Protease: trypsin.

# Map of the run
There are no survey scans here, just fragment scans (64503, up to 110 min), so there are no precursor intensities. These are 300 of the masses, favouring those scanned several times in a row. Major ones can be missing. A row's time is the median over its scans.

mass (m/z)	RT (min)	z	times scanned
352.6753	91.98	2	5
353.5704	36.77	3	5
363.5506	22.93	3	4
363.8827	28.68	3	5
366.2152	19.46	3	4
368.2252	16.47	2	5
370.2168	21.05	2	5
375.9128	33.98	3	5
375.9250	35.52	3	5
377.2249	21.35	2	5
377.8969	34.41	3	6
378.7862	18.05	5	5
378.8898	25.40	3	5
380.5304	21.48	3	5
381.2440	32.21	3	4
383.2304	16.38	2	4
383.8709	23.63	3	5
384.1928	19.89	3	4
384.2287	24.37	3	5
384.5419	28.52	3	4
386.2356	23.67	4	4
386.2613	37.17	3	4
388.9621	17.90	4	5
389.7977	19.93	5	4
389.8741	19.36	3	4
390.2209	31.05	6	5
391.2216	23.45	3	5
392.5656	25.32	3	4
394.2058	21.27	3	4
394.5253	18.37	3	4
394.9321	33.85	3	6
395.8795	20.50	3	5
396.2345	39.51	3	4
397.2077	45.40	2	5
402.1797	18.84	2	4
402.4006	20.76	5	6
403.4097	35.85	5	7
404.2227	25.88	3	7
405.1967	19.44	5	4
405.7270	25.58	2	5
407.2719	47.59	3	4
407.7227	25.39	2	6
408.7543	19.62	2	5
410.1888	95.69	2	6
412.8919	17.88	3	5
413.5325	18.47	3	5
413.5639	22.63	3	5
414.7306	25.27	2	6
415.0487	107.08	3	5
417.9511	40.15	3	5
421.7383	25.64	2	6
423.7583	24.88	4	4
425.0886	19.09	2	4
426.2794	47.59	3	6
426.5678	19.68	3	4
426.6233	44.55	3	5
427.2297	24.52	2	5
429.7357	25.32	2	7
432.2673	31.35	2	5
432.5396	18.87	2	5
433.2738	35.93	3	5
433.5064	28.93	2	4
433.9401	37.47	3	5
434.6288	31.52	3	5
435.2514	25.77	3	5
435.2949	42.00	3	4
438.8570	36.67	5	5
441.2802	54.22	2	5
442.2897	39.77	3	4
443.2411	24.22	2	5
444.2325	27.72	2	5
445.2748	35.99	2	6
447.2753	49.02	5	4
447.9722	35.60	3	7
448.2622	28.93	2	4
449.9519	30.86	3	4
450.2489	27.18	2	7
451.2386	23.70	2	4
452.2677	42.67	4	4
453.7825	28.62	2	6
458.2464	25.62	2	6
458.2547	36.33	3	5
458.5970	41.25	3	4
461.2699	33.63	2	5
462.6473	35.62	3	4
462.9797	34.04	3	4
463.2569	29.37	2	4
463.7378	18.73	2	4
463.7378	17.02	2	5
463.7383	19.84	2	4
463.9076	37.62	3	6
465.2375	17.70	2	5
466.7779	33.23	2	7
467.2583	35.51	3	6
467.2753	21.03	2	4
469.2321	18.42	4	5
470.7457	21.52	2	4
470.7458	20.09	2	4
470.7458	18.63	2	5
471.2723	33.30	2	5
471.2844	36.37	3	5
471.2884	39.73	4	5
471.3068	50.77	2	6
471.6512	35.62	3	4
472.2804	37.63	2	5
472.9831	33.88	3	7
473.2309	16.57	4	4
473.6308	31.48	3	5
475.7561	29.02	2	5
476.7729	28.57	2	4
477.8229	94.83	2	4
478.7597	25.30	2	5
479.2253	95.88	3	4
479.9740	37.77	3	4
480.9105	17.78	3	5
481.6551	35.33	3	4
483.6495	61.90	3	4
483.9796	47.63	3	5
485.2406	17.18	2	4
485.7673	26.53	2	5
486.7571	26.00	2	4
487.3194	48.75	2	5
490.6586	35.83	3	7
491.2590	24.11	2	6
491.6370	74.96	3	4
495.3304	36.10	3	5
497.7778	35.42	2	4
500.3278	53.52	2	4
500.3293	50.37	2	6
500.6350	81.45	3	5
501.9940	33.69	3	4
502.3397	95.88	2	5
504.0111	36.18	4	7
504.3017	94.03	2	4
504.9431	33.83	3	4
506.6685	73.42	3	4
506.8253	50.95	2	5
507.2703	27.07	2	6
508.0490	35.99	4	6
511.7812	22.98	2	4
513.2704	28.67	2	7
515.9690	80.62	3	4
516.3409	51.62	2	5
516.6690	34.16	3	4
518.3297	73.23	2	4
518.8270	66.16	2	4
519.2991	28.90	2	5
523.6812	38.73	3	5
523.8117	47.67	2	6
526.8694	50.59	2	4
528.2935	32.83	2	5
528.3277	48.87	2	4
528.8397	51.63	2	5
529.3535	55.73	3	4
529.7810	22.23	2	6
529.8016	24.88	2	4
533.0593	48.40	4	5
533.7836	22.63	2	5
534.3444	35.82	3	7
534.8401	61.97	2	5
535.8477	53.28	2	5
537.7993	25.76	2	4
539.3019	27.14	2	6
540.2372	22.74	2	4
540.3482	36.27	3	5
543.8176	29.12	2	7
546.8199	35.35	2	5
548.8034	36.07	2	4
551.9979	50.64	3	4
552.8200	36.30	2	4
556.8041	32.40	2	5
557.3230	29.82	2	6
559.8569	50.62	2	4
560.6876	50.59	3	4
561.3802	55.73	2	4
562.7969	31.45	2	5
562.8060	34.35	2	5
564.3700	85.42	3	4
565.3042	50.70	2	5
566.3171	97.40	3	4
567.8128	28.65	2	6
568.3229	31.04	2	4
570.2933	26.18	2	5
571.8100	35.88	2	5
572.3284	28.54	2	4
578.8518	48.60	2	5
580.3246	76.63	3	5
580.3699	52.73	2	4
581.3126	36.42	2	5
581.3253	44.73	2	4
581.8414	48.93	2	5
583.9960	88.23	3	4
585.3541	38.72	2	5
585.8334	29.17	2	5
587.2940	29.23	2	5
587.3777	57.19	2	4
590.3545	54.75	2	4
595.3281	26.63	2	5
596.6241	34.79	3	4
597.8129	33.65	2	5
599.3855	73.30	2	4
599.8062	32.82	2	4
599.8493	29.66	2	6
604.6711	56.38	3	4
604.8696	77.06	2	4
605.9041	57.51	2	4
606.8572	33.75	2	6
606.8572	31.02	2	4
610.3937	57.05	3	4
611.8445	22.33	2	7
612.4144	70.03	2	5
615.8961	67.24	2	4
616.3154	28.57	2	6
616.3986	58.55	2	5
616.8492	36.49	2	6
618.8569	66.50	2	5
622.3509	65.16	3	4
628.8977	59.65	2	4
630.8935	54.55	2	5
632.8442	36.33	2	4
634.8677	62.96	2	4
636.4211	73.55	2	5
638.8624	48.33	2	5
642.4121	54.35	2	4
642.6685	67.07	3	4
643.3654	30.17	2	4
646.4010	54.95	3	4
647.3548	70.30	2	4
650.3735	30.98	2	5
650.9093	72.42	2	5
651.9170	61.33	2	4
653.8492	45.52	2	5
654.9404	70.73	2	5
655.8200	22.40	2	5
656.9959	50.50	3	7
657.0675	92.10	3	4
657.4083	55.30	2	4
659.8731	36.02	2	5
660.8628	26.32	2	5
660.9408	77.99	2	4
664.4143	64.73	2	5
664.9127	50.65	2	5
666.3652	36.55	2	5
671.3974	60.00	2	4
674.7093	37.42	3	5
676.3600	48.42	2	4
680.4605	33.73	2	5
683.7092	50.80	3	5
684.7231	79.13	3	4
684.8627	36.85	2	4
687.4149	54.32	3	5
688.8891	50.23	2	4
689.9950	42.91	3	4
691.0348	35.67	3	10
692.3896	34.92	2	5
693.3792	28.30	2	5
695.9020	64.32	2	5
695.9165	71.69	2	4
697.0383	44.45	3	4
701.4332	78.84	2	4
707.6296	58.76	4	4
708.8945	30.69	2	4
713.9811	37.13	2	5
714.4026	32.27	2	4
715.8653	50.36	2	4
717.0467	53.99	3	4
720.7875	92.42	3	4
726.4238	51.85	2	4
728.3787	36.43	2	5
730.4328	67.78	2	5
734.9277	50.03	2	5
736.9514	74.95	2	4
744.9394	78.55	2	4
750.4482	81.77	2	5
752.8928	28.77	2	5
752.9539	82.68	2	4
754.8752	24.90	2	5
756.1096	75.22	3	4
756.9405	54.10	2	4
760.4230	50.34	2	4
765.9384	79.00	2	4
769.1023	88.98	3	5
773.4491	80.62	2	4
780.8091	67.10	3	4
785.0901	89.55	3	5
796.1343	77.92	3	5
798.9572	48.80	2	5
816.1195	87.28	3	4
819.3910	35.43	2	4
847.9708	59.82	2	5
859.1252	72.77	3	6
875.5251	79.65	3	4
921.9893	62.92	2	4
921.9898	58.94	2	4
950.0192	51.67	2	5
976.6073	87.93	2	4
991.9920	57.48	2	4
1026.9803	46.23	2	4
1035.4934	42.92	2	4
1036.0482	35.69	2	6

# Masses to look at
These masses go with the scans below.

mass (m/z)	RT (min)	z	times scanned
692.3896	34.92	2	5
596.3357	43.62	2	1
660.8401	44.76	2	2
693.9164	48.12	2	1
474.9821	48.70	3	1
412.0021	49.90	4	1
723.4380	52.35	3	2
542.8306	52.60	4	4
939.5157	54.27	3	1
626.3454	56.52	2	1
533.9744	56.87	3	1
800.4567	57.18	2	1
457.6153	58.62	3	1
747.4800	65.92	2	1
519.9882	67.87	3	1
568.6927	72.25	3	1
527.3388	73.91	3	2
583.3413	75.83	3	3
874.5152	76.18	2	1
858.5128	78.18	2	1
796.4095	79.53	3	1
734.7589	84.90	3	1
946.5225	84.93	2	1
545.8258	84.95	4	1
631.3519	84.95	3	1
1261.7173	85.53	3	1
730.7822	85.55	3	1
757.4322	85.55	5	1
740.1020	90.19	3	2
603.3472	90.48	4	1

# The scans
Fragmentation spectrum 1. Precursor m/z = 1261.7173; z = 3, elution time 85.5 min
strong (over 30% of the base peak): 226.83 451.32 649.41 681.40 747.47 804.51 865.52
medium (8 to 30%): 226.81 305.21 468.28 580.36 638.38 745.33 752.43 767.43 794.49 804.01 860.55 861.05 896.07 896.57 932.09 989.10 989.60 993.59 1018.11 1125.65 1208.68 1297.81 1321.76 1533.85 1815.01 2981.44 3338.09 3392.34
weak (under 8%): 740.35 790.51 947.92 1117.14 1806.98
Best match: [+304.2071]-YGLNIK[+304.2071]PVILAADGSEPDLSQQALTEK[+304.2071]
Est. probability: 0.99
Also possible: none close
Fragment ions: [(305.21, "tag ion"), (451.32, "y1"), (468.28, "b1"), (580.36, "y2"), (638.38, "b3"), (649.41, "b6 2+"), (681.40, "y3"), (747.47, "b8 2+"), (752.43, "b4"), (767.43, "y11 2+"), (794.49, "y4"), (804.01, "b9 2+"), (804.51, "b9 2+ M+1"), (860.55, "b10 2+"), (861.05, "b10 2+ M+1"), (896.07, "b11 2+"), (896.57, "b11 2+ M+1"), (989.10, "b13 2+"), (989.60, "b13 2+ M+1"), (993.59, "y6"), (1117.14, "b16-NH3 2+"), (1125.65, "b16 2+"), (1208.68, "y8"), (1297.81, "b6"), (1321.76, "y9"), (1533.85, "y11")]

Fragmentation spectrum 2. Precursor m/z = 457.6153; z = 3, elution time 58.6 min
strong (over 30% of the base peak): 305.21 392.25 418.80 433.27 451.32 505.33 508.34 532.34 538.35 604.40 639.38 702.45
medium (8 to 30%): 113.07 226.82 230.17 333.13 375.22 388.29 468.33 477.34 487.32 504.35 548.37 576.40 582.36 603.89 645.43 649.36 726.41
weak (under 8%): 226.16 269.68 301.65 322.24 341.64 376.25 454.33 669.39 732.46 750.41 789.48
Best match: [+304.2071]-AGVIGMSK[+304.2071]
Est. probability: 0.98
Also possible: none close
Fragment ions: [(226.16, "y1 2+"), (269.68, "y2 2+"), (305.21, "tag ion"), (376.25, "b1"), (433.27, "b2"), (451.32, "y1"), (504.35, "a3"), (532.34, "b3"), (538.35, "y2"), (645.43, "b4"), (669.39, "y3"), (702.45, "b5"), (726.41, "y4")]
Likely also present: [+304.2071]-SLVQGMK[+304.2071] (3+), giving b2 505.33, y2 582.36, b3 604.40, y3 639.38, b4 732.46, b5 789.48

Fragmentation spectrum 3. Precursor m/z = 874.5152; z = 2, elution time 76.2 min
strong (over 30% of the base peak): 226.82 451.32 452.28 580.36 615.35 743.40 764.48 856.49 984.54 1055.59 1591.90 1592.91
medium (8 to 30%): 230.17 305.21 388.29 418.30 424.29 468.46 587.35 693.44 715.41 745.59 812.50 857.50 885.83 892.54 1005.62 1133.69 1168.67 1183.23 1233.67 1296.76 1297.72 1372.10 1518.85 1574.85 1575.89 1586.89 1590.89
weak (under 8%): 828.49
Best match: [+304.2071]-FYQLQAIEK[+304.2071]
Est. probability: 0.99
Also possible: none close
Fragment ions: [(305.21, "tag ion"), (424.29, "a1"), (451.32, "y1"), (452.28, "b1"), (580.36, "y2"), (587.35, "a2"), (615.35, "b2"), (693.44, "y3"), (715.41, "a3"), (743.40, "b3"), (764.48, "y4"), (828.49, "a4"), (856.49, "b4"), (892.54, "y5"), (984.54, "b5"), (1005.62, "y6"), (1055.59, "b6"), (1133.69, "y7"), (1168.67, "b7"), (1296.76, "y8"), (1297.72, "b8")]

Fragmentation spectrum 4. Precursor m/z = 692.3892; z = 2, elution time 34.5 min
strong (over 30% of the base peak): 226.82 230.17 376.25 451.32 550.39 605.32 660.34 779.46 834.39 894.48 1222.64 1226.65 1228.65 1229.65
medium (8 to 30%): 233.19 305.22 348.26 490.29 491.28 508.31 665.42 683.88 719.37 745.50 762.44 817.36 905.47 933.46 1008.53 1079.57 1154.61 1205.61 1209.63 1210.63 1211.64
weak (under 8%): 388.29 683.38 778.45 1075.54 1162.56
Best match: [+304.2071]-ANN[+0.9840]NDVK[+304.2071]
Est. probability: 0.99
Also possible: none close
Fragment ions: [(305.22, "tag ion"), (348.26, "a1"), (376.25, "b1"), (451.32, "y1"), (490.29, "b2"), (550.39, "y2"), (605.32, "b3"), (665.42, "y3"), (683.38, "precursor-H2O 2+"), (683.88, "precursor-NH3 2+"), (719.37, "b4"), (762.44, "y4-NH3"), (779.46, "y4"), (817.36, "b5-NH3"), (834.39, "b5"), (894.48, "y5"), (905.47, "a6"), (933.46, "b6"), (1008.53, "y6")]

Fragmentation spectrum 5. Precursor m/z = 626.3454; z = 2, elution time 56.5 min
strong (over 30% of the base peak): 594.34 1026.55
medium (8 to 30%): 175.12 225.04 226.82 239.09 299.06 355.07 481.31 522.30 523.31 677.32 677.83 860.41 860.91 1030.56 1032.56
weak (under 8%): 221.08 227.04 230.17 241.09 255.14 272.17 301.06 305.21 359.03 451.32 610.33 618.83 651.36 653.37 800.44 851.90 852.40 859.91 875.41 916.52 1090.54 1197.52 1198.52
Best match: [+304.2071]-M[+15.9949]FPGINPR
Est. probability: 0.90
Also possible: none close
Fragment ions: [(175.12, "y1"), (255.14, "y2-NH3"), (272.17, "y2"), (305.21, "tag ion"), (594.34, "precursor-CH4SO 2+"), (653.37, "y6"), (800.44, "y7"), (916.52, "b6-CH4SO")]

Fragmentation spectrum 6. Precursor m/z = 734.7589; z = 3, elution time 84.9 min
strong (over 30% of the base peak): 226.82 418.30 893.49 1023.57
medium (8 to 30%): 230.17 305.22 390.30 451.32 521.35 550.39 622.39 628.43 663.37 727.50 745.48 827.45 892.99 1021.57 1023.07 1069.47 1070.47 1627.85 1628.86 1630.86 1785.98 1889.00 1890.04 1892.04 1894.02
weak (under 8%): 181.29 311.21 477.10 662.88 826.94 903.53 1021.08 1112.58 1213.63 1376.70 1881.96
Best match: [+304.2071]-LPIVVYTPDNVDVK[+304.2071] with a sodium ion in place of a proton (+21.982 Da) (unlocalised)
Est. probability: 0.90
Also possible: none close
Fragment ions: [(305.22, "tag ion"), (390.30, "a1"), (418.30, "b1"), (451.32, "y1"), (550.39, "y2"), (628.43, "b3"), (727.50, "b4"), (892.99, "y13 2+"), (893.49, "y13 2+ M+1"), (1112.58, "y7"), (1213.63, "y8"), (1376.70, "y9")]

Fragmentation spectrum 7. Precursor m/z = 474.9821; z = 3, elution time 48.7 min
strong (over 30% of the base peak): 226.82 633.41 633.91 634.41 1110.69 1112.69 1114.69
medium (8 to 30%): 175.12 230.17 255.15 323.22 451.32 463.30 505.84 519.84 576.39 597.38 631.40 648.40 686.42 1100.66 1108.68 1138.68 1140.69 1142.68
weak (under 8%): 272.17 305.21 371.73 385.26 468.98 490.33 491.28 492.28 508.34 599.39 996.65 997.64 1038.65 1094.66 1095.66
Best match: [+304.2071]-K[+304.2071]STILPR
Est. probability: 0.65
Also possible: [+304.2071]-K[+304.2071]STLLPR (prob. 0.35)
I/L variants: identical fragment masses.
Fragment ions under the best match: [(175.12, "y1"), (255.15, "y2-NH3"), (272.17, "y2"), (305.21, "tag ion"), (385.26, "y3"), (463.30, "b3 2+"), (468.98, "precursor-H2O 3+"), (519.84, "b4 2+"), (576.39, "b5 2+"), (599.39, "y5"), (686.42, "y6")]

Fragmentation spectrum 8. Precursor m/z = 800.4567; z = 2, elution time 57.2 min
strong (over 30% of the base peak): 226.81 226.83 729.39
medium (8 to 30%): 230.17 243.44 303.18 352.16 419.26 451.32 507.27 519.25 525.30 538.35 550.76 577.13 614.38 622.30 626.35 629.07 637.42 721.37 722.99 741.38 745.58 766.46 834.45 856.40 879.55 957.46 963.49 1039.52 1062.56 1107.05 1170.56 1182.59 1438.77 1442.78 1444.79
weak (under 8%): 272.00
Best match: [+304.2071]-SDDVIEVSK[+304.2071]
Est. probability: 0.99
Also possible: none close
Fragment ions: [(451.32, "y1"), (507.27, "b2"), (538.35, "y2"), (622.30, "b3"), (637.42, "y3"), (721.37, "b4"), (766.46, "y4"), (834.45, "b5"), (879.55, "y5"), (963.49, "b6"), (1062.56, "b7")]

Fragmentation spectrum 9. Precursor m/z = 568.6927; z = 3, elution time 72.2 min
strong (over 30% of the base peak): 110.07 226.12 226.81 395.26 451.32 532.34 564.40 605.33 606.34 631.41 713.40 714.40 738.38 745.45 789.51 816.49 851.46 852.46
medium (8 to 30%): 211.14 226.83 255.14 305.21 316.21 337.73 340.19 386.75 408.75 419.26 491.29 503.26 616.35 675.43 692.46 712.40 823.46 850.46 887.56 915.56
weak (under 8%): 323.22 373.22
Best match: [+304.2071]-NLVNAVPQLK[+304.2071]
Est. probability: 0.99
Also possible: none close
Fragment ions: [(226.12, "int(PQ)"), (305.21, "tag ion"), (386.75, "y4-NH3 2+"), (395.26, "y4 2+"), (419.26, "b1"), (451.32, "y1"), (532.34, "b2"), (564.40, "y2"), (631.41, "b3"), (675.43, "y3-NH3"), (692.46, "y3"), (745.45, "b4"), (789.51, "y4"), (816.49, "b5"), (887.56, "a6"), (915.56, "b6")]

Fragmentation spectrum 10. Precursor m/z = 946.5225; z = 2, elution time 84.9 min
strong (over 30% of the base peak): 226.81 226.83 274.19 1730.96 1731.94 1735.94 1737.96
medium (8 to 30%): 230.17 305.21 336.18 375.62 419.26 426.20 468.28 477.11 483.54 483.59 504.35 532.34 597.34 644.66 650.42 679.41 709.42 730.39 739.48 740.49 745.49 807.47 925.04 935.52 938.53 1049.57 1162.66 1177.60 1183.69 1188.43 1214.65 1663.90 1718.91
Best match: [+304.2071]-NLFQQNIPLMDVR
Est. probability: 0.99
Also possible: none close
Fragment ions: [(274.19, "y2"), (305.21, "tag ion"), (419.26, "b1"), (504.35, "a2"), (532.34, "b2"), (679.41, "b3"), (730.39, "y6"), (807.47, "b4"), (935.52, "b5"), (1049.57, "b6"), (1162.66, "b7")]

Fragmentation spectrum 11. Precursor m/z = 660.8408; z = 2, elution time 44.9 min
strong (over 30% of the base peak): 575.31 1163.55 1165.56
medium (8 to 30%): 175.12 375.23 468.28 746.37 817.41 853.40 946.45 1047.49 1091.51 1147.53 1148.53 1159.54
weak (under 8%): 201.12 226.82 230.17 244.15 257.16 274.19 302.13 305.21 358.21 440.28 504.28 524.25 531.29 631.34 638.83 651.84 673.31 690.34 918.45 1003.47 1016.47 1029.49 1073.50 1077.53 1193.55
Best match: [+304.2071]-YYDAETVR
Est. probability: 0.99
Also possible: none close
Fragment ions: [(175.12, "y1"), (201.12, "int(TV)"), (257.16, "y2-NH3"), (274.19, "y2"), (302.13, "int(AET)"), (305.21, "tag ion"), (358.21, "y3-NH3"), (375.23, "y3"), (440.28, "a1"), (468.28, "b1"), (504.28, "y4"), (575.31, "y5"), (631.34, "b2"), (651.84, "precursor-H2O 2+"), (673.31, "y6-NH3"), (690.34, "y6"), (746.37, "b3"), (817.41, "b4"), (853.40, "y7"), (918.45, "a5"), (946.45, "b5"), (1029.49, "b6-H2O"), (1047.49, "b6")]

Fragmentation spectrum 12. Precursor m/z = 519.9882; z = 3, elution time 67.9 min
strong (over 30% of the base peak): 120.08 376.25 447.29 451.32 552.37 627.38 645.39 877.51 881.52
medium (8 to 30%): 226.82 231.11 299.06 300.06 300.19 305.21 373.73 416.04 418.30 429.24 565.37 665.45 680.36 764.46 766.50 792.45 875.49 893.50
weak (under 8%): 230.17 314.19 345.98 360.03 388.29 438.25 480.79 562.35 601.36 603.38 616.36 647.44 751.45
Best match: [+304.2071]-AAPTFTLTK[+304.2071]
Est. probability: 0.99
Also possible: none close
Fragment ions: [(120.08, "imm. F"), (305.21, "tag ion"), (376.25, "b1"), (447.29, "b2"), (451.32, "y1"), (552.37, "y2"), (627.38, "b4-H2O"), (645.39, "b4"), (647.44, "y3-H2O"), (665.45, "y3"), (764.46, "a5"), (766.50, "y4"), (792.45, "b5"), (875.49, "b6-H2O"), (893.50, "b6")]

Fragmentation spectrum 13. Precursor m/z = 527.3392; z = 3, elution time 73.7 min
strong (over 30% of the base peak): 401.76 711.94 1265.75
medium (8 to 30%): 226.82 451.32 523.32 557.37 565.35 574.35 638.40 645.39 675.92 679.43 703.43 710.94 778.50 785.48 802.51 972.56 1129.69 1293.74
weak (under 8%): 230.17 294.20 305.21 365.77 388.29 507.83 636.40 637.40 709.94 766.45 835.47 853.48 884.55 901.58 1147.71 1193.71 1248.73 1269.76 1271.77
Best match: [+304.2071]-RLLDVLDK[+304.2071]
Est. probability: 0.99
Also possible: none close
Fragment ions: [(305.21, "tag ion"), (401.76, "b4 2+"), (451.32, "y1"), (507.83, "b6 2+"), (557.37, "b2-NH3"), (565.35, "b7 2+"), (679.43, "y3"), (778.50, "y4"), (785.48, "b4-NH3"), (802.51, "b4"), (884.55, "b5-NH3"), (901.58, "b5"), (1129.69, "b7")]

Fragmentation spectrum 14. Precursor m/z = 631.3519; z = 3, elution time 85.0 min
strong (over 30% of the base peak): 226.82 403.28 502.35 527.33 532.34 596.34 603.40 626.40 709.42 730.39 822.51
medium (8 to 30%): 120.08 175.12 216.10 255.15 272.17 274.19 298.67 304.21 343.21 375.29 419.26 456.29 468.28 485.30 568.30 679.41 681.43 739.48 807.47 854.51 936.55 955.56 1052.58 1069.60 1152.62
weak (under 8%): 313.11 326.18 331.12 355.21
Same neutral mass as scan 10, at another charge and at about the same time. Shared peaks include that scan's b1, b2, b3, b4, y2 and y6.
Best match: [+304.2071]-NLFQQNIPLMDVR
Est. probability: 0.99
Also possible: none close
Fragment ions: [(120.08, "imm. F"), (175.12, "y1"), (274.19, "y2"), (419.26, "b1"), (532.34, "b2"), (679.41, "b3"), (730.39, "y6"), (807.47, "b4")]
Likely also present: [+304.2071]-YQLLNTDLVAIAPR (3+), giving y2 272.17, y3 343.21, y4 456.29, y5 527.33, b2 596.34, y6 626.40, b3 709.42, y7 739.48, b4 822.51, y8 854.51, b5 936.55, y9 955.56, y10 1069.60, b7 1152.62

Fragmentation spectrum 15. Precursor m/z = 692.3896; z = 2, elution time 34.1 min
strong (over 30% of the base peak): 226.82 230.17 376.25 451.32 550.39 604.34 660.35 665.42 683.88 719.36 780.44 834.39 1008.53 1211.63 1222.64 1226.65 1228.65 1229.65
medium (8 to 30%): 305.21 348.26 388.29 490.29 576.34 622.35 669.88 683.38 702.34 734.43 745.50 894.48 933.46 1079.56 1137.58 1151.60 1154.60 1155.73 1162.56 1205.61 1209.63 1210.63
Same precursor as scan 4 and at about the same time. A modification may sit on another residue here, which would move the fragments between the two sites. Shared peaks include that scan's b4, b5, b6, y1, y2, y3, y5 and y6.
Best match: [+304.2071]-ANNN[+0.9840]DVK[+304.2071]
Est. probability: 0.99
Also possible: none close
Fragment ions: [(305.21, "tag ion"), (348.26, "a1"), (376.25, "b1"), (451.32, "y1"), (490.29, "b2"), (550.39, "y2"), (576.34, "a3"), (604.34, "b3"), (665.42, "y3"), (683.38, "precursor-H2O 2+"), (683.88, "precursor-NH3 2+"), (702.34, "b4-NH3"), (719.36, "b4"), (780.44, "y4"), (834.39, "b5"), (894.48, "y5"), (933.46, "b6"), (1008.53, "y6")]

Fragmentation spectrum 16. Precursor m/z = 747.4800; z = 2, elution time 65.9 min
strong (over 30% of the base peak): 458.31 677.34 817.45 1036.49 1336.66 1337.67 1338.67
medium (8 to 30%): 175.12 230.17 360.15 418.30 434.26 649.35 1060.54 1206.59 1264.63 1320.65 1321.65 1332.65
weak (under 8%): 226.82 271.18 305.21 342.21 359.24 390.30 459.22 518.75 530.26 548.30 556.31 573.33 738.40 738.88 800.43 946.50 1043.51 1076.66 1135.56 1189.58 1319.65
Best match: [+304.2071]-LPGGVITTK[+304.2071]
Est. probability: 0.50
Also possible: none close
Fragment ions: [(305.21, "tag ion"), (390.30, "a1"), (418.30, "b1"), (1076.66, "y8")]
Likely also present: [+304.2071]-ENEPFDVALR (2+), giving y1 175.12, y3 359.24, y4 458.31, b2 548.30, y5 573.33, b3 677.34, y7 817.45, y8 946.50, b6 1036.49, y9 1060.54, b7 1135.56, b8 1206.59

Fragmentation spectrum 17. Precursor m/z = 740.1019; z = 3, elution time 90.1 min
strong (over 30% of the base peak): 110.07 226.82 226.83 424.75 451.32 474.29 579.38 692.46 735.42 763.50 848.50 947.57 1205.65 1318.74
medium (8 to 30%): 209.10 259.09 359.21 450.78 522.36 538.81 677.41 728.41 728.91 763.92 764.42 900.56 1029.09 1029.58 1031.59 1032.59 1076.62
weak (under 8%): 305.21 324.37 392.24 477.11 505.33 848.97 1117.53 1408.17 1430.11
Best match: [+304.2071]-SITELVEEIHALGAK[+304.2071]
Est. probability: 0.99
Also possible: none close
Fragment ions: [(110.07, "imm. H"), (209.10, "int(HA)"), (259.09, "int(EE)"), (305.21, "tag ion"), (392.24, "b1"), (450.78, "y6 2+"), (451.32, "y1"), (505.33, "b2"), (522.36, "y2"), (579.38, "y3"), (692.46, "y4"), (728.41, "b10 2+"), (728.91, "b10 2+ M+1"), (735.42, "b4"), (763.50, "y5"), (763.92, "b11 2+"), (848.50, "b5"), (848.97, "b13 2+"), (900.56, "y6"), (947.57, "b6"), (1076.62, "b7"), (1205.65, "b8"), (1318.74, "b9")]

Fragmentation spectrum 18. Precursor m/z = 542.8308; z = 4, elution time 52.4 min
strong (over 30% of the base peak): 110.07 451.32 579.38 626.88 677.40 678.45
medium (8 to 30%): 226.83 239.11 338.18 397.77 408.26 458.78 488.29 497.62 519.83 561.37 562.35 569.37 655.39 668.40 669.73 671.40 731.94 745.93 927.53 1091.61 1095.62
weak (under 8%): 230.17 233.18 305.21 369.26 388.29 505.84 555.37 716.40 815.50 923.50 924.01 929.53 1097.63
Best match: [+304.2071]-K[+304.2071]GPFVDTHVQK[+304.2071]
Est. probability: 0.99
Also possible: none close
Fragment ions: [(110.07, "imm. H"), (239.11, "int(TH)"), (305.21, "tag ion"), (338.18, "int(THV)"), (369.26, "b1 2+"), (397.77, "b2 2+"), (408.26, "y4 2+"), (451.32, "y1"), (458.78, "y5 2+"), (497.62, "b8 3+"), (519.83, "b4 2+"), (561.37, "y2-H2O"), (562.35, "y2-NH3"), (569.37, "b5 2+"), (579.38, "y2"), (626.88, "b6 2+"), (668.40, "b7-H2O 2+"), (677.40, "b7 2+"), (678.45, "y3"), (716.40, "y10 2+"), (745.93, "b8 2+"), (815.50, "y4")]

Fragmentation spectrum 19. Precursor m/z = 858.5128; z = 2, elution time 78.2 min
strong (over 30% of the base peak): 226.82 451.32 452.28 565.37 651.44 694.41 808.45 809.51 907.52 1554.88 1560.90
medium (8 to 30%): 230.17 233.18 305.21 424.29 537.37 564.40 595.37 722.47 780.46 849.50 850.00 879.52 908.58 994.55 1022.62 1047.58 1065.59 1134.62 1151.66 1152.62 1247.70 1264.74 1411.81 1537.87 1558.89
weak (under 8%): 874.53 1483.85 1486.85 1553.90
Best match: [+304.2071]-FIENVSASLK[+304.2071]
Est. probability: 0.99
Also possible: none close
Fragment ions: [(305.21, "tag ion"), (424.29, "a1"), (451.32, "y1"), (452.28, "b1"), (537.37, "a2"), (564.40, "y2"), (565.37, "b2"), (651.44, "y3"), (694.41, "b3"), (722.47, "y4"), (780.46, "a4"), (808.45, "b4"), (809.51, "y5"), (849.50, "precursor-H2O 2+"), (850.00, "precursor-NH3 2+"), (879.52, "a5"), (907.52, "b5"), (908.58, "y6"), (994.55, "b6"), (1022.62, "y7"), (1047.58, "b7-H2O"), (1065.59, "b7"), (1134.62, "b8-H2O"), (1151.66, "y8"), (1152.62, "b8"), (1247.70, "b9-H2O"), (1264.74, "y9")]

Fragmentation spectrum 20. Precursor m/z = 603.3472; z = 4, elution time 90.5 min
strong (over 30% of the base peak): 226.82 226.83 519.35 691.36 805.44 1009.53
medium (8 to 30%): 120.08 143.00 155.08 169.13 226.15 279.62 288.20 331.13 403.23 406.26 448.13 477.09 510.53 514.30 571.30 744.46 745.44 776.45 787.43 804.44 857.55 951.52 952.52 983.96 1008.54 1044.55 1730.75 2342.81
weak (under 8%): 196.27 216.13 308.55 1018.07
Best match: [+304.2071]-TIPQLLEGLPPAFNTPEIR
Est. probability: 0.90
Also possible: none close
Fragment ions: [(120.08, "imm. F"), (288.20, "y2"), (406.26, "b1"), (514.30, "y4"), (519.35, "b2"), (571.30, "y10 2+"), (744.46, "b4"), (857.55, "b5"), (1044.55, "y9")]

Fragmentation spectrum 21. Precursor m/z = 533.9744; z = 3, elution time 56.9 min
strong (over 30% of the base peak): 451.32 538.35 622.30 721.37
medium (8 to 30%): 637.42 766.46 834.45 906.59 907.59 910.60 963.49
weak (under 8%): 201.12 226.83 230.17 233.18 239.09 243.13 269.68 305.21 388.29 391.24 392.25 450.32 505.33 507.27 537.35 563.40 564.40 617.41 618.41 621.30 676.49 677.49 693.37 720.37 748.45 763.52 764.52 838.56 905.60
The same neutral mass as scan 8, in a different charge state and at about the same time. Shared peaks include that scan's b3, b4, b5, b6, y1, y2, y3 and y4.
Best match: [+304.2071]-SDDVIEVSK[+304.2071]
Est. probability: 0.99
Also possible: none close
Fragment ions: [(243.13, "int(IE)"), (269.68, "y2 2+"), (305.21, "tag ion"), (392.25, "b1"), (451.32, "y1"), (507.27, "b2"), (538.35, "y2"), (622.30, "b3"), (637.42, "y3"), (693.37, "a4"), (721.37, "b4"), (748.45, "y4-H2O"), (766.46, "y4"), (834.45, "b5"), (963.49, "b6")]

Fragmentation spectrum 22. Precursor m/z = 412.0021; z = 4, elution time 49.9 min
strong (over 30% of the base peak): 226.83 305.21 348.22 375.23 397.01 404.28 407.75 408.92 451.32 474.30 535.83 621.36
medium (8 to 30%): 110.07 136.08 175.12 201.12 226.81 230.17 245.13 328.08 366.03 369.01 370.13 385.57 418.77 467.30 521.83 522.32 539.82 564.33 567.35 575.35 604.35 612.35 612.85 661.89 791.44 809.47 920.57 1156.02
Best match: [+304.2071]-VYLRPHTVLSR
Est. probability: 0.99
Also possible: none close
Fragment ions: [(110.07, "imm. H"), (136.08, "imm. Y"), (175.12, "y1"), (201.12, "int(TV)"), (245.13, "y2-NH3"), (305.21, "tag ion"), (375.23, "y3"), (404.28, "b1"), (407.75, "precursor-NH3 4+"), (418.77, "b4 2+"), (467.30, "b5 2+"), (474.30, "y4"), (535.83, "b6 2+"), (539.82, "y9 2+"), (567.35, "b2"), (575.35, "y5"), (612.35, "y10-H2O 2+"), (612.85, "y10-NH3 2+"), (621.36, "y10 2+"), (791.44, "y7-H2O"), (809.47, "y7")]

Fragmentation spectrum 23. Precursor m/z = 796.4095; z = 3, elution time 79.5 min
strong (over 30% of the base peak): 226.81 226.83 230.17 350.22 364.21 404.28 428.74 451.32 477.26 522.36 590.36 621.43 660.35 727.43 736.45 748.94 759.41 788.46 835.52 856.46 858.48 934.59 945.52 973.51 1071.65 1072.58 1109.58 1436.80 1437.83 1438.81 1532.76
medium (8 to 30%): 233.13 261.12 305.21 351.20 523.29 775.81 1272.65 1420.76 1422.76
Best match: [+304.2071]-VWHEPYYYSMIITPQR
Est. probability: 0.90
Also possible: none close
Fragment ions: [(305.21, "tag ion"), (364.21, "b3 2+"), (404.28, "b1"), (428.74, "b4 2+"), (477.26, "b5 2+"), (590.36, "b2"), (856.46, "b4"), (858.48, "y7"), (945.52, "y8")]

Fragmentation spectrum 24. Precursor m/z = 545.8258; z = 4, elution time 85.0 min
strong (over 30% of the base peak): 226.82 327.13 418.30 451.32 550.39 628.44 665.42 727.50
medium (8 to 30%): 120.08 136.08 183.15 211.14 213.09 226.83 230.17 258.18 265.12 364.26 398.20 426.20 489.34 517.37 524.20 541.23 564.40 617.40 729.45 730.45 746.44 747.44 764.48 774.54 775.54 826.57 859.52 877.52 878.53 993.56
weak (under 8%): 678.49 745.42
Compared with scan 6, the neutral mass is about 21.98 Da lighter. The peaks in common include that scan's b1, b3, b4, y1 and y2.
Best match: [+304.2071]-LPIVVYTPDNVDVK[+304.2071]
Est. probability: 0.99
Also possible: none close
Fragment ions: [(136.08, "imm. Y"), (183.15, "int(PI-CO)"), (211.14, "int(PI)"), (213.09, "int(PD)"), (265.12, "int(YT)"), (327.13, "int(PDN)"), (418.30, "b1"), (426.20, "int(PDNV)"), (451.32, "y1"), (541.23, "int(PDNVD)"), (550.39, "y2"), (628.44, "b3"), (665.42, "y3"), (727.50, "b4"), (764.48, "y4"), (826.57, "b5"), (878.53, "y5"), (993.56, "y6")]

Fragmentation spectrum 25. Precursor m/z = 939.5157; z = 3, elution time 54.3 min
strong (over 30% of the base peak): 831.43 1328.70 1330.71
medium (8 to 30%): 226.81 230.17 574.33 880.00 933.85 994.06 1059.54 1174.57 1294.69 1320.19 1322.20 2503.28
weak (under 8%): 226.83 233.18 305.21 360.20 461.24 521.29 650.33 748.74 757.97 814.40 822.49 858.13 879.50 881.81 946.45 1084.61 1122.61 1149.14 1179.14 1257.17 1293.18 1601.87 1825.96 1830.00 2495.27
Best match: no confident match

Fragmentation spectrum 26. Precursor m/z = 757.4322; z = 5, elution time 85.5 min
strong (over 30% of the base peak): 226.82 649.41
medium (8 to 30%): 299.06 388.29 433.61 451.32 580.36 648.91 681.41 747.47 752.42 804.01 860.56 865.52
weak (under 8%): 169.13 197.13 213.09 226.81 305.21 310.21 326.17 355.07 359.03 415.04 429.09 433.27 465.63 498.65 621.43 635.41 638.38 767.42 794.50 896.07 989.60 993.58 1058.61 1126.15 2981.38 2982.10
Same neutral mass as scan 1, in a different charge state and at about the same time. Shared peaks include scan 1's b10 2+, b11 2+, y1, y2, y3, y4, y6 and y11 2+.
Best match: [+304.2071]-YGLNIK[+304.2071]PVILAADGSEPDLSQQALTEK[+304.2071]
Est. probability: 0.99
Also possible: none close
Fragment ions: [(169.13, "int(PV-CO)"), (197.13, "int(PV)"), (213.09, "int(PD)"), (305.21, "tag ion"), (310.21, "int(PVI)"), (326.17, "int(PDL)"), (433.27, "y5 2+"), (451.32, "y1"), (580.36, "y2"), (638.38, "b3"), (649.41, "b6 2+"), (681.41, "y3"), (747.47, "b8 2+"), (752.42, "b4"), (767.42, "y11 2+"), (794.50, "y4"), (804.01, "b9 2+"), (860.56, "b10 2+"), (865.52, "b5"), (896.07, "b11 2+"), (993.58, "y6")]

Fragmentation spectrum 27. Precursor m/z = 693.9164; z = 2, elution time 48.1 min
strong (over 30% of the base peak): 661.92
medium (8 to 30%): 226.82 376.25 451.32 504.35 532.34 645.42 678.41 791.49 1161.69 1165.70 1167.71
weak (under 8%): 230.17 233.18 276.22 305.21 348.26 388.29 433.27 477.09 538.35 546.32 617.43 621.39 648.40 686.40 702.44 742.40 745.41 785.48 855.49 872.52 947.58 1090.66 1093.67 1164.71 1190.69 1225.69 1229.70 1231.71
Relative to scan 2, this peptide measures about 15.99 Da heavier. The peaks in common include scan 2's b1, b2, b3, b4, b5, y1 and y2. Moved by the same mass: scan 2's y4 to 742.40.
Best match: [+304.2071]-AGVIGM[+15.9949]SK[+304.2071]
Est. probability: 0.99
Also possible: none close
Fragment ions: [(305.21, "tag ion"), (348.26, "a1"), (376.25, "b1"), (433.27, "b2"), (451.32, "y1"), (504.35, "a3"), (532.34, "b3"), (538.35, "y2"), (617.43, "a4"), (621.39, "y3-CH4SO"), (645.42, "b4"), (661.92, "precursor-CH4SO 2+"), (678.41, "y4-CH4SO"), (702.44, "b5"), (742.40, "y4"), (785.48, "b6-CH4SO"), (791.49, "y5-CH4SO"), (855.49, "y5"), (872.52, "b7-CH4SO"), (947.58, "y7-CH4SO")]

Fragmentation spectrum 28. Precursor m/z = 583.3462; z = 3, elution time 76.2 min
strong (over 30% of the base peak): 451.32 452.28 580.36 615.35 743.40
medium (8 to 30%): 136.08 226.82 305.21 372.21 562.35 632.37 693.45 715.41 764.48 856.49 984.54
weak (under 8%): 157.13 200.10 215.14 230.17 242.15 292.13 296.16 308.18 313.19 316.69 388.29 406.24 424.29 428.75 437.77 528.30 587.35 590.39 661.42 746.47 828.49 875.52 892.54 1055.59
The same neutral mass as scan 3, at another charge and at about the same time. Shared peaks include scan 3's b4, b5, b6, y1, y2, y3, y4 and y5.
Best match: [+304.2071]-FYQLQAIEK[+304.2071]
Est. probability: 0.99
Also possible: none close
Fragment ions: [(136.08, "imm. Y"), (200.10, "int(QA)"), (242.15, "int(QL)"), (292.13, "int(YQ)"), (305.21, "tag ion"), (313.19, "int(LQA)"), (424.29, "a1"), (437.77, "y5-H2O 2+"), (451.32, "y1"), (452.28, "b1"), (562.35, "y2-H2O"), (580.36, "y2"), (587.35, "a2"), (615.35, "b2"), (693.45, "y3"), (715.41, "a3"), (743.40, "b3"), (746.47, "y4-H2O"), (764.48, "y4"), (828.49, "a4"), (856.49, "b4"), (875.52, "y5-NH3"), (892.54, "y5"), (984.54, "b5"), (1055.59, "b6")]

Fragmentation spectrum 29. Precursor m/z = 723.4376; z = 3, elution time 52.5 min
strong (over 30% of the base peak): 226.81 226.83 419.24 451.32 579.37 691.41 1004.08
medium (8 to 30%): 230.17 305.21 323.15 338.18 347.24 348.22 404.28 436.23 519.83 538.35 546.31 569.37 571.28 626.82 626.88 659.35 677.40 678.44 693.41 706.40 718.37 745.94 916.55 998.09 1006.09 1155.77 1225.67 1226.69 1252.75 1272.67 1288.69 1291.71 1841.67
The same neutral mass as scan 18, in a different charge state and at about the same time. Shared peaks include that scan's b4 2+, b5 2+, b6 2+, b7 2+, y1, y2 and y3.
Best match: [+304.2071]-K[+304.2071]GPFVDTHVQK[+304.2071]
Est. probability: 0.99
Also possible: none close
Fragment ions: [(305.21, "tag ion"), (451.32, "y1"), (519.83, "b4 2+"), (569.37, "b5 2+"), (579.37, "y2"), (626.88, "b6 2+"), (677.40, "b7 2+"), (678.44, "y3"), (916.55, "y5"), (1252.75, "b6")]

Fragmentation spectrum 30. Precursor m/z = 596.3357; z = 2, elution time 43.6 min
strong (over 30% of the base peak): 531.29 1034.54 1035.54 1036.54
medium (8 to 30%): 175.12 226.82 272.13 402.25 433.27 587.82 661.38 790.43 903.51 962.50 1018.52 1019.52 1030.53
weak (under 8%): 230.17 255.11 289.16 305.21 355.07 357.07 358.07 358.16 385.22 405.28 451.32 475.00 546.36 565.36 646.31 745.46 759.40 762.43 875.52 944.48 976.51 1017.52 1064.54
Best match: [+304.2071]-QLDEINR
Est. probability: 0.99
Also possible: none close
Fragment ions: [(175.12, "y1"), (272.13, "y2-NH3"), (289.16, "y2"), (305.21, "tag ion"), (358.16, "int(LDE)"), (385.22, "y3-NH3"), (402.25, "y3"), (405.28, "a1"), (433.27, "b1"), (531.29, "y4"), (546.36, "b2"), (587.82, "precursor-NH3 2+"), (646.31, "y5"), (661.38, "b3"), (759.40, "y6"), (762.43, "a4"), (790.43, "b4"), (875.52, "a5"), (903.51, "b5")]

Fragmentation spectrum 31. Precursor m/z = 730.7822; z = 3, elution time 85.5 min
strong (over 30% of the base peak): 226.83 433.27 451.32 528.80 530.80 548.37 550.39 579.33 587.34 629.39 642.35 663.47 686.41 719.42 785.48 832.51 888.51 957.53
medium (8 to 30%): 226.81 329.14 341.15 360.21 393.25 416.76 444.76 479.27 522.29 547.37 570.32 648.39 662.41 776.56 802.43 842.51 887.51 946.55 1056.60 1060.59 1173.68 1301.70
Best match: [+304.2071]-QPVGVGDVTSGLLLVK[+304.2071]
Est. probability: 0.99
Also possible: none close
Fragment ions: [(329.14, "int(GVGD)"), (433.27, "b1"), (451.32, "y1"), (550.39, "y2"), (629.39, "b3"), (663.47, "y3"), (686.41, "b4"), (776.56, "y4"), (785.48, "b5"), (842.51, "b6"), (957.53, "b7"), (1056.60, "b8"), (1301.70, "b11")]

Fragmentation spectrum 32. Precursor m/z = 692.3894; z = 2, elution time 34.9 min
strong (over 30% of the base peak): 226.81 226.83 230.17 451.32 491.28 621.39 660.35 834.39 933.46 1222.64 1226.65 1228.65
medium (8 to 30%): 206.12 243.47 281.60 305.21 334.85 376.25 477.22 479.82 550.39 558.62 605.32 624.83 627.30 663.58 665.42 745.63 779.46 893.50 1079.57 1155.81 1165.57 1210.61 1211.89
Same precursor as scan 15. A modification may sit on another residue here, which would move the fragments between the two sites. Shared peaks include that scan's b1, b5, b6, y1, y2 and y3.
Best match: [+304.2071]-AN[+0.9840]NNDVK[+304.2071]
Est. probability: 0.99
Also possible: none close
Fragment ions: [(305.21, "tag ion"), (376.25, "b1"), (451.32, "y1"), (491.28, "b2"), (550.39, "y2"), (605.32, "b3"), (665.42, "y3"), (779.46, "y4"), (834.39, "b5"), (893.50, "y5"), (933.46, "b6")]

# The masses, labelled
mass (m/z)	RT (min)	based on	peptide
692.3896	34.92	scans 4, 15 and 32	[+304.2071]-ANNN[+0.9840]DVK[+304.2071]
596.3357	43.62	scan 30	[+304.2071]-QLDEINR
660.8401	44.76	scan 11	[+304.2071]-YYDAETVR
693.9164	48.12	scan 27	[+304.2071]-AGVIGM[+15.9949]SK[+304.2071]
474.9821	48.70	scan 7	[+304.2071]-K[+304.2071]STILPR (I or L uncertain)
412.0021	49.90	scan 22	[+304.2071]-VYLRPHTVLSR
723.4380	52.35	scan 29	[+304.2071]-K[+304.2071]GPFVDTHVQK[+304.2071]
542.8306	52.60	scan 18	[+304.2071]-K[+304.2071]GPFVDTHVQK[+304.2071]
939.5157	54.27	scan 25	unknown
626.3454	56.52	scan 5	[+304.2071]-M[+15.9949]FPGINPR
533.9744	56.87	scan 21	[+304.2071]-SDDVIEVSK[+304.2071]
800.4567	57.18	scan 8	[+304.2071]-SDDVIEVSK[+304.2071]
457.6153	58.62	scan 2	[+304.2071]-AGVIGMSK[+304.2071]
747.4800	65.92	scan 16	[+304.2071]-LPGGVITTK[+304.2071] (only a guess)
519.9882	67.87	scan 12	[+304.2071]-AAPTFTLTK[+304.2071]
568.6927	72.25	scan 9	[+304.2071]-NLVNAVPQLK[+304.2071]
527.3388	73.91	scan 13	[+304.2071]-RLLDVLDK[+304.2071]
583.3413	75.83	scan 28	[+304.2071]-FYQLQAIEK[+304.2071]
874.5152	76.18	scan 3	[+304.2071]-FYQLQAIEK[+304.2071]
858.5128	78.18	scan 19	[+304.2071]-FIENVSASLK[+304.2071]
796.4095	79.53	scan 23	[+304.2071]-VWHEPYYYSMIITPQR
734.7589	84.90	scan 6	[+304.2071]-LPIVVYTPDNVDVK[+304.2071] + a sodium ion in place of a proton (+21.982 Da) (site open)
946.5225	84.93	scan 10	[+304.2071]-NLFQQNIPLMDVR
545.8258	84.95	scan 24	[+304.2071]-LPIVVYTPDNVDVK[+304.2071]
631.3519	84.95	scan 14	[+304.2071]-NLFQQNIPLMDVR
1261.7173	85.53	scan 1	[+304.2071]-YGLNIK[+304.2071]PVILAADGSEPDLSQQALTEK[+304.2071]
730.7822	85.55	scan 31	[+304.2071]-QPVGVGDVTSGLLLVK[+304.2071]
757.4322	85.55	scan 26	[+304.2071]-YGLNIK[+304.2071]PVILAADGSEPDLSQQALTEK[+304.2071]
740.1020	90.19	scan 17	[+304.2071]-SITELVEEIHALGAK[+304.2071]
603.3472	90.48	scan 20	[+304.2071]-TIPQLLEGLPPAFNTPEIR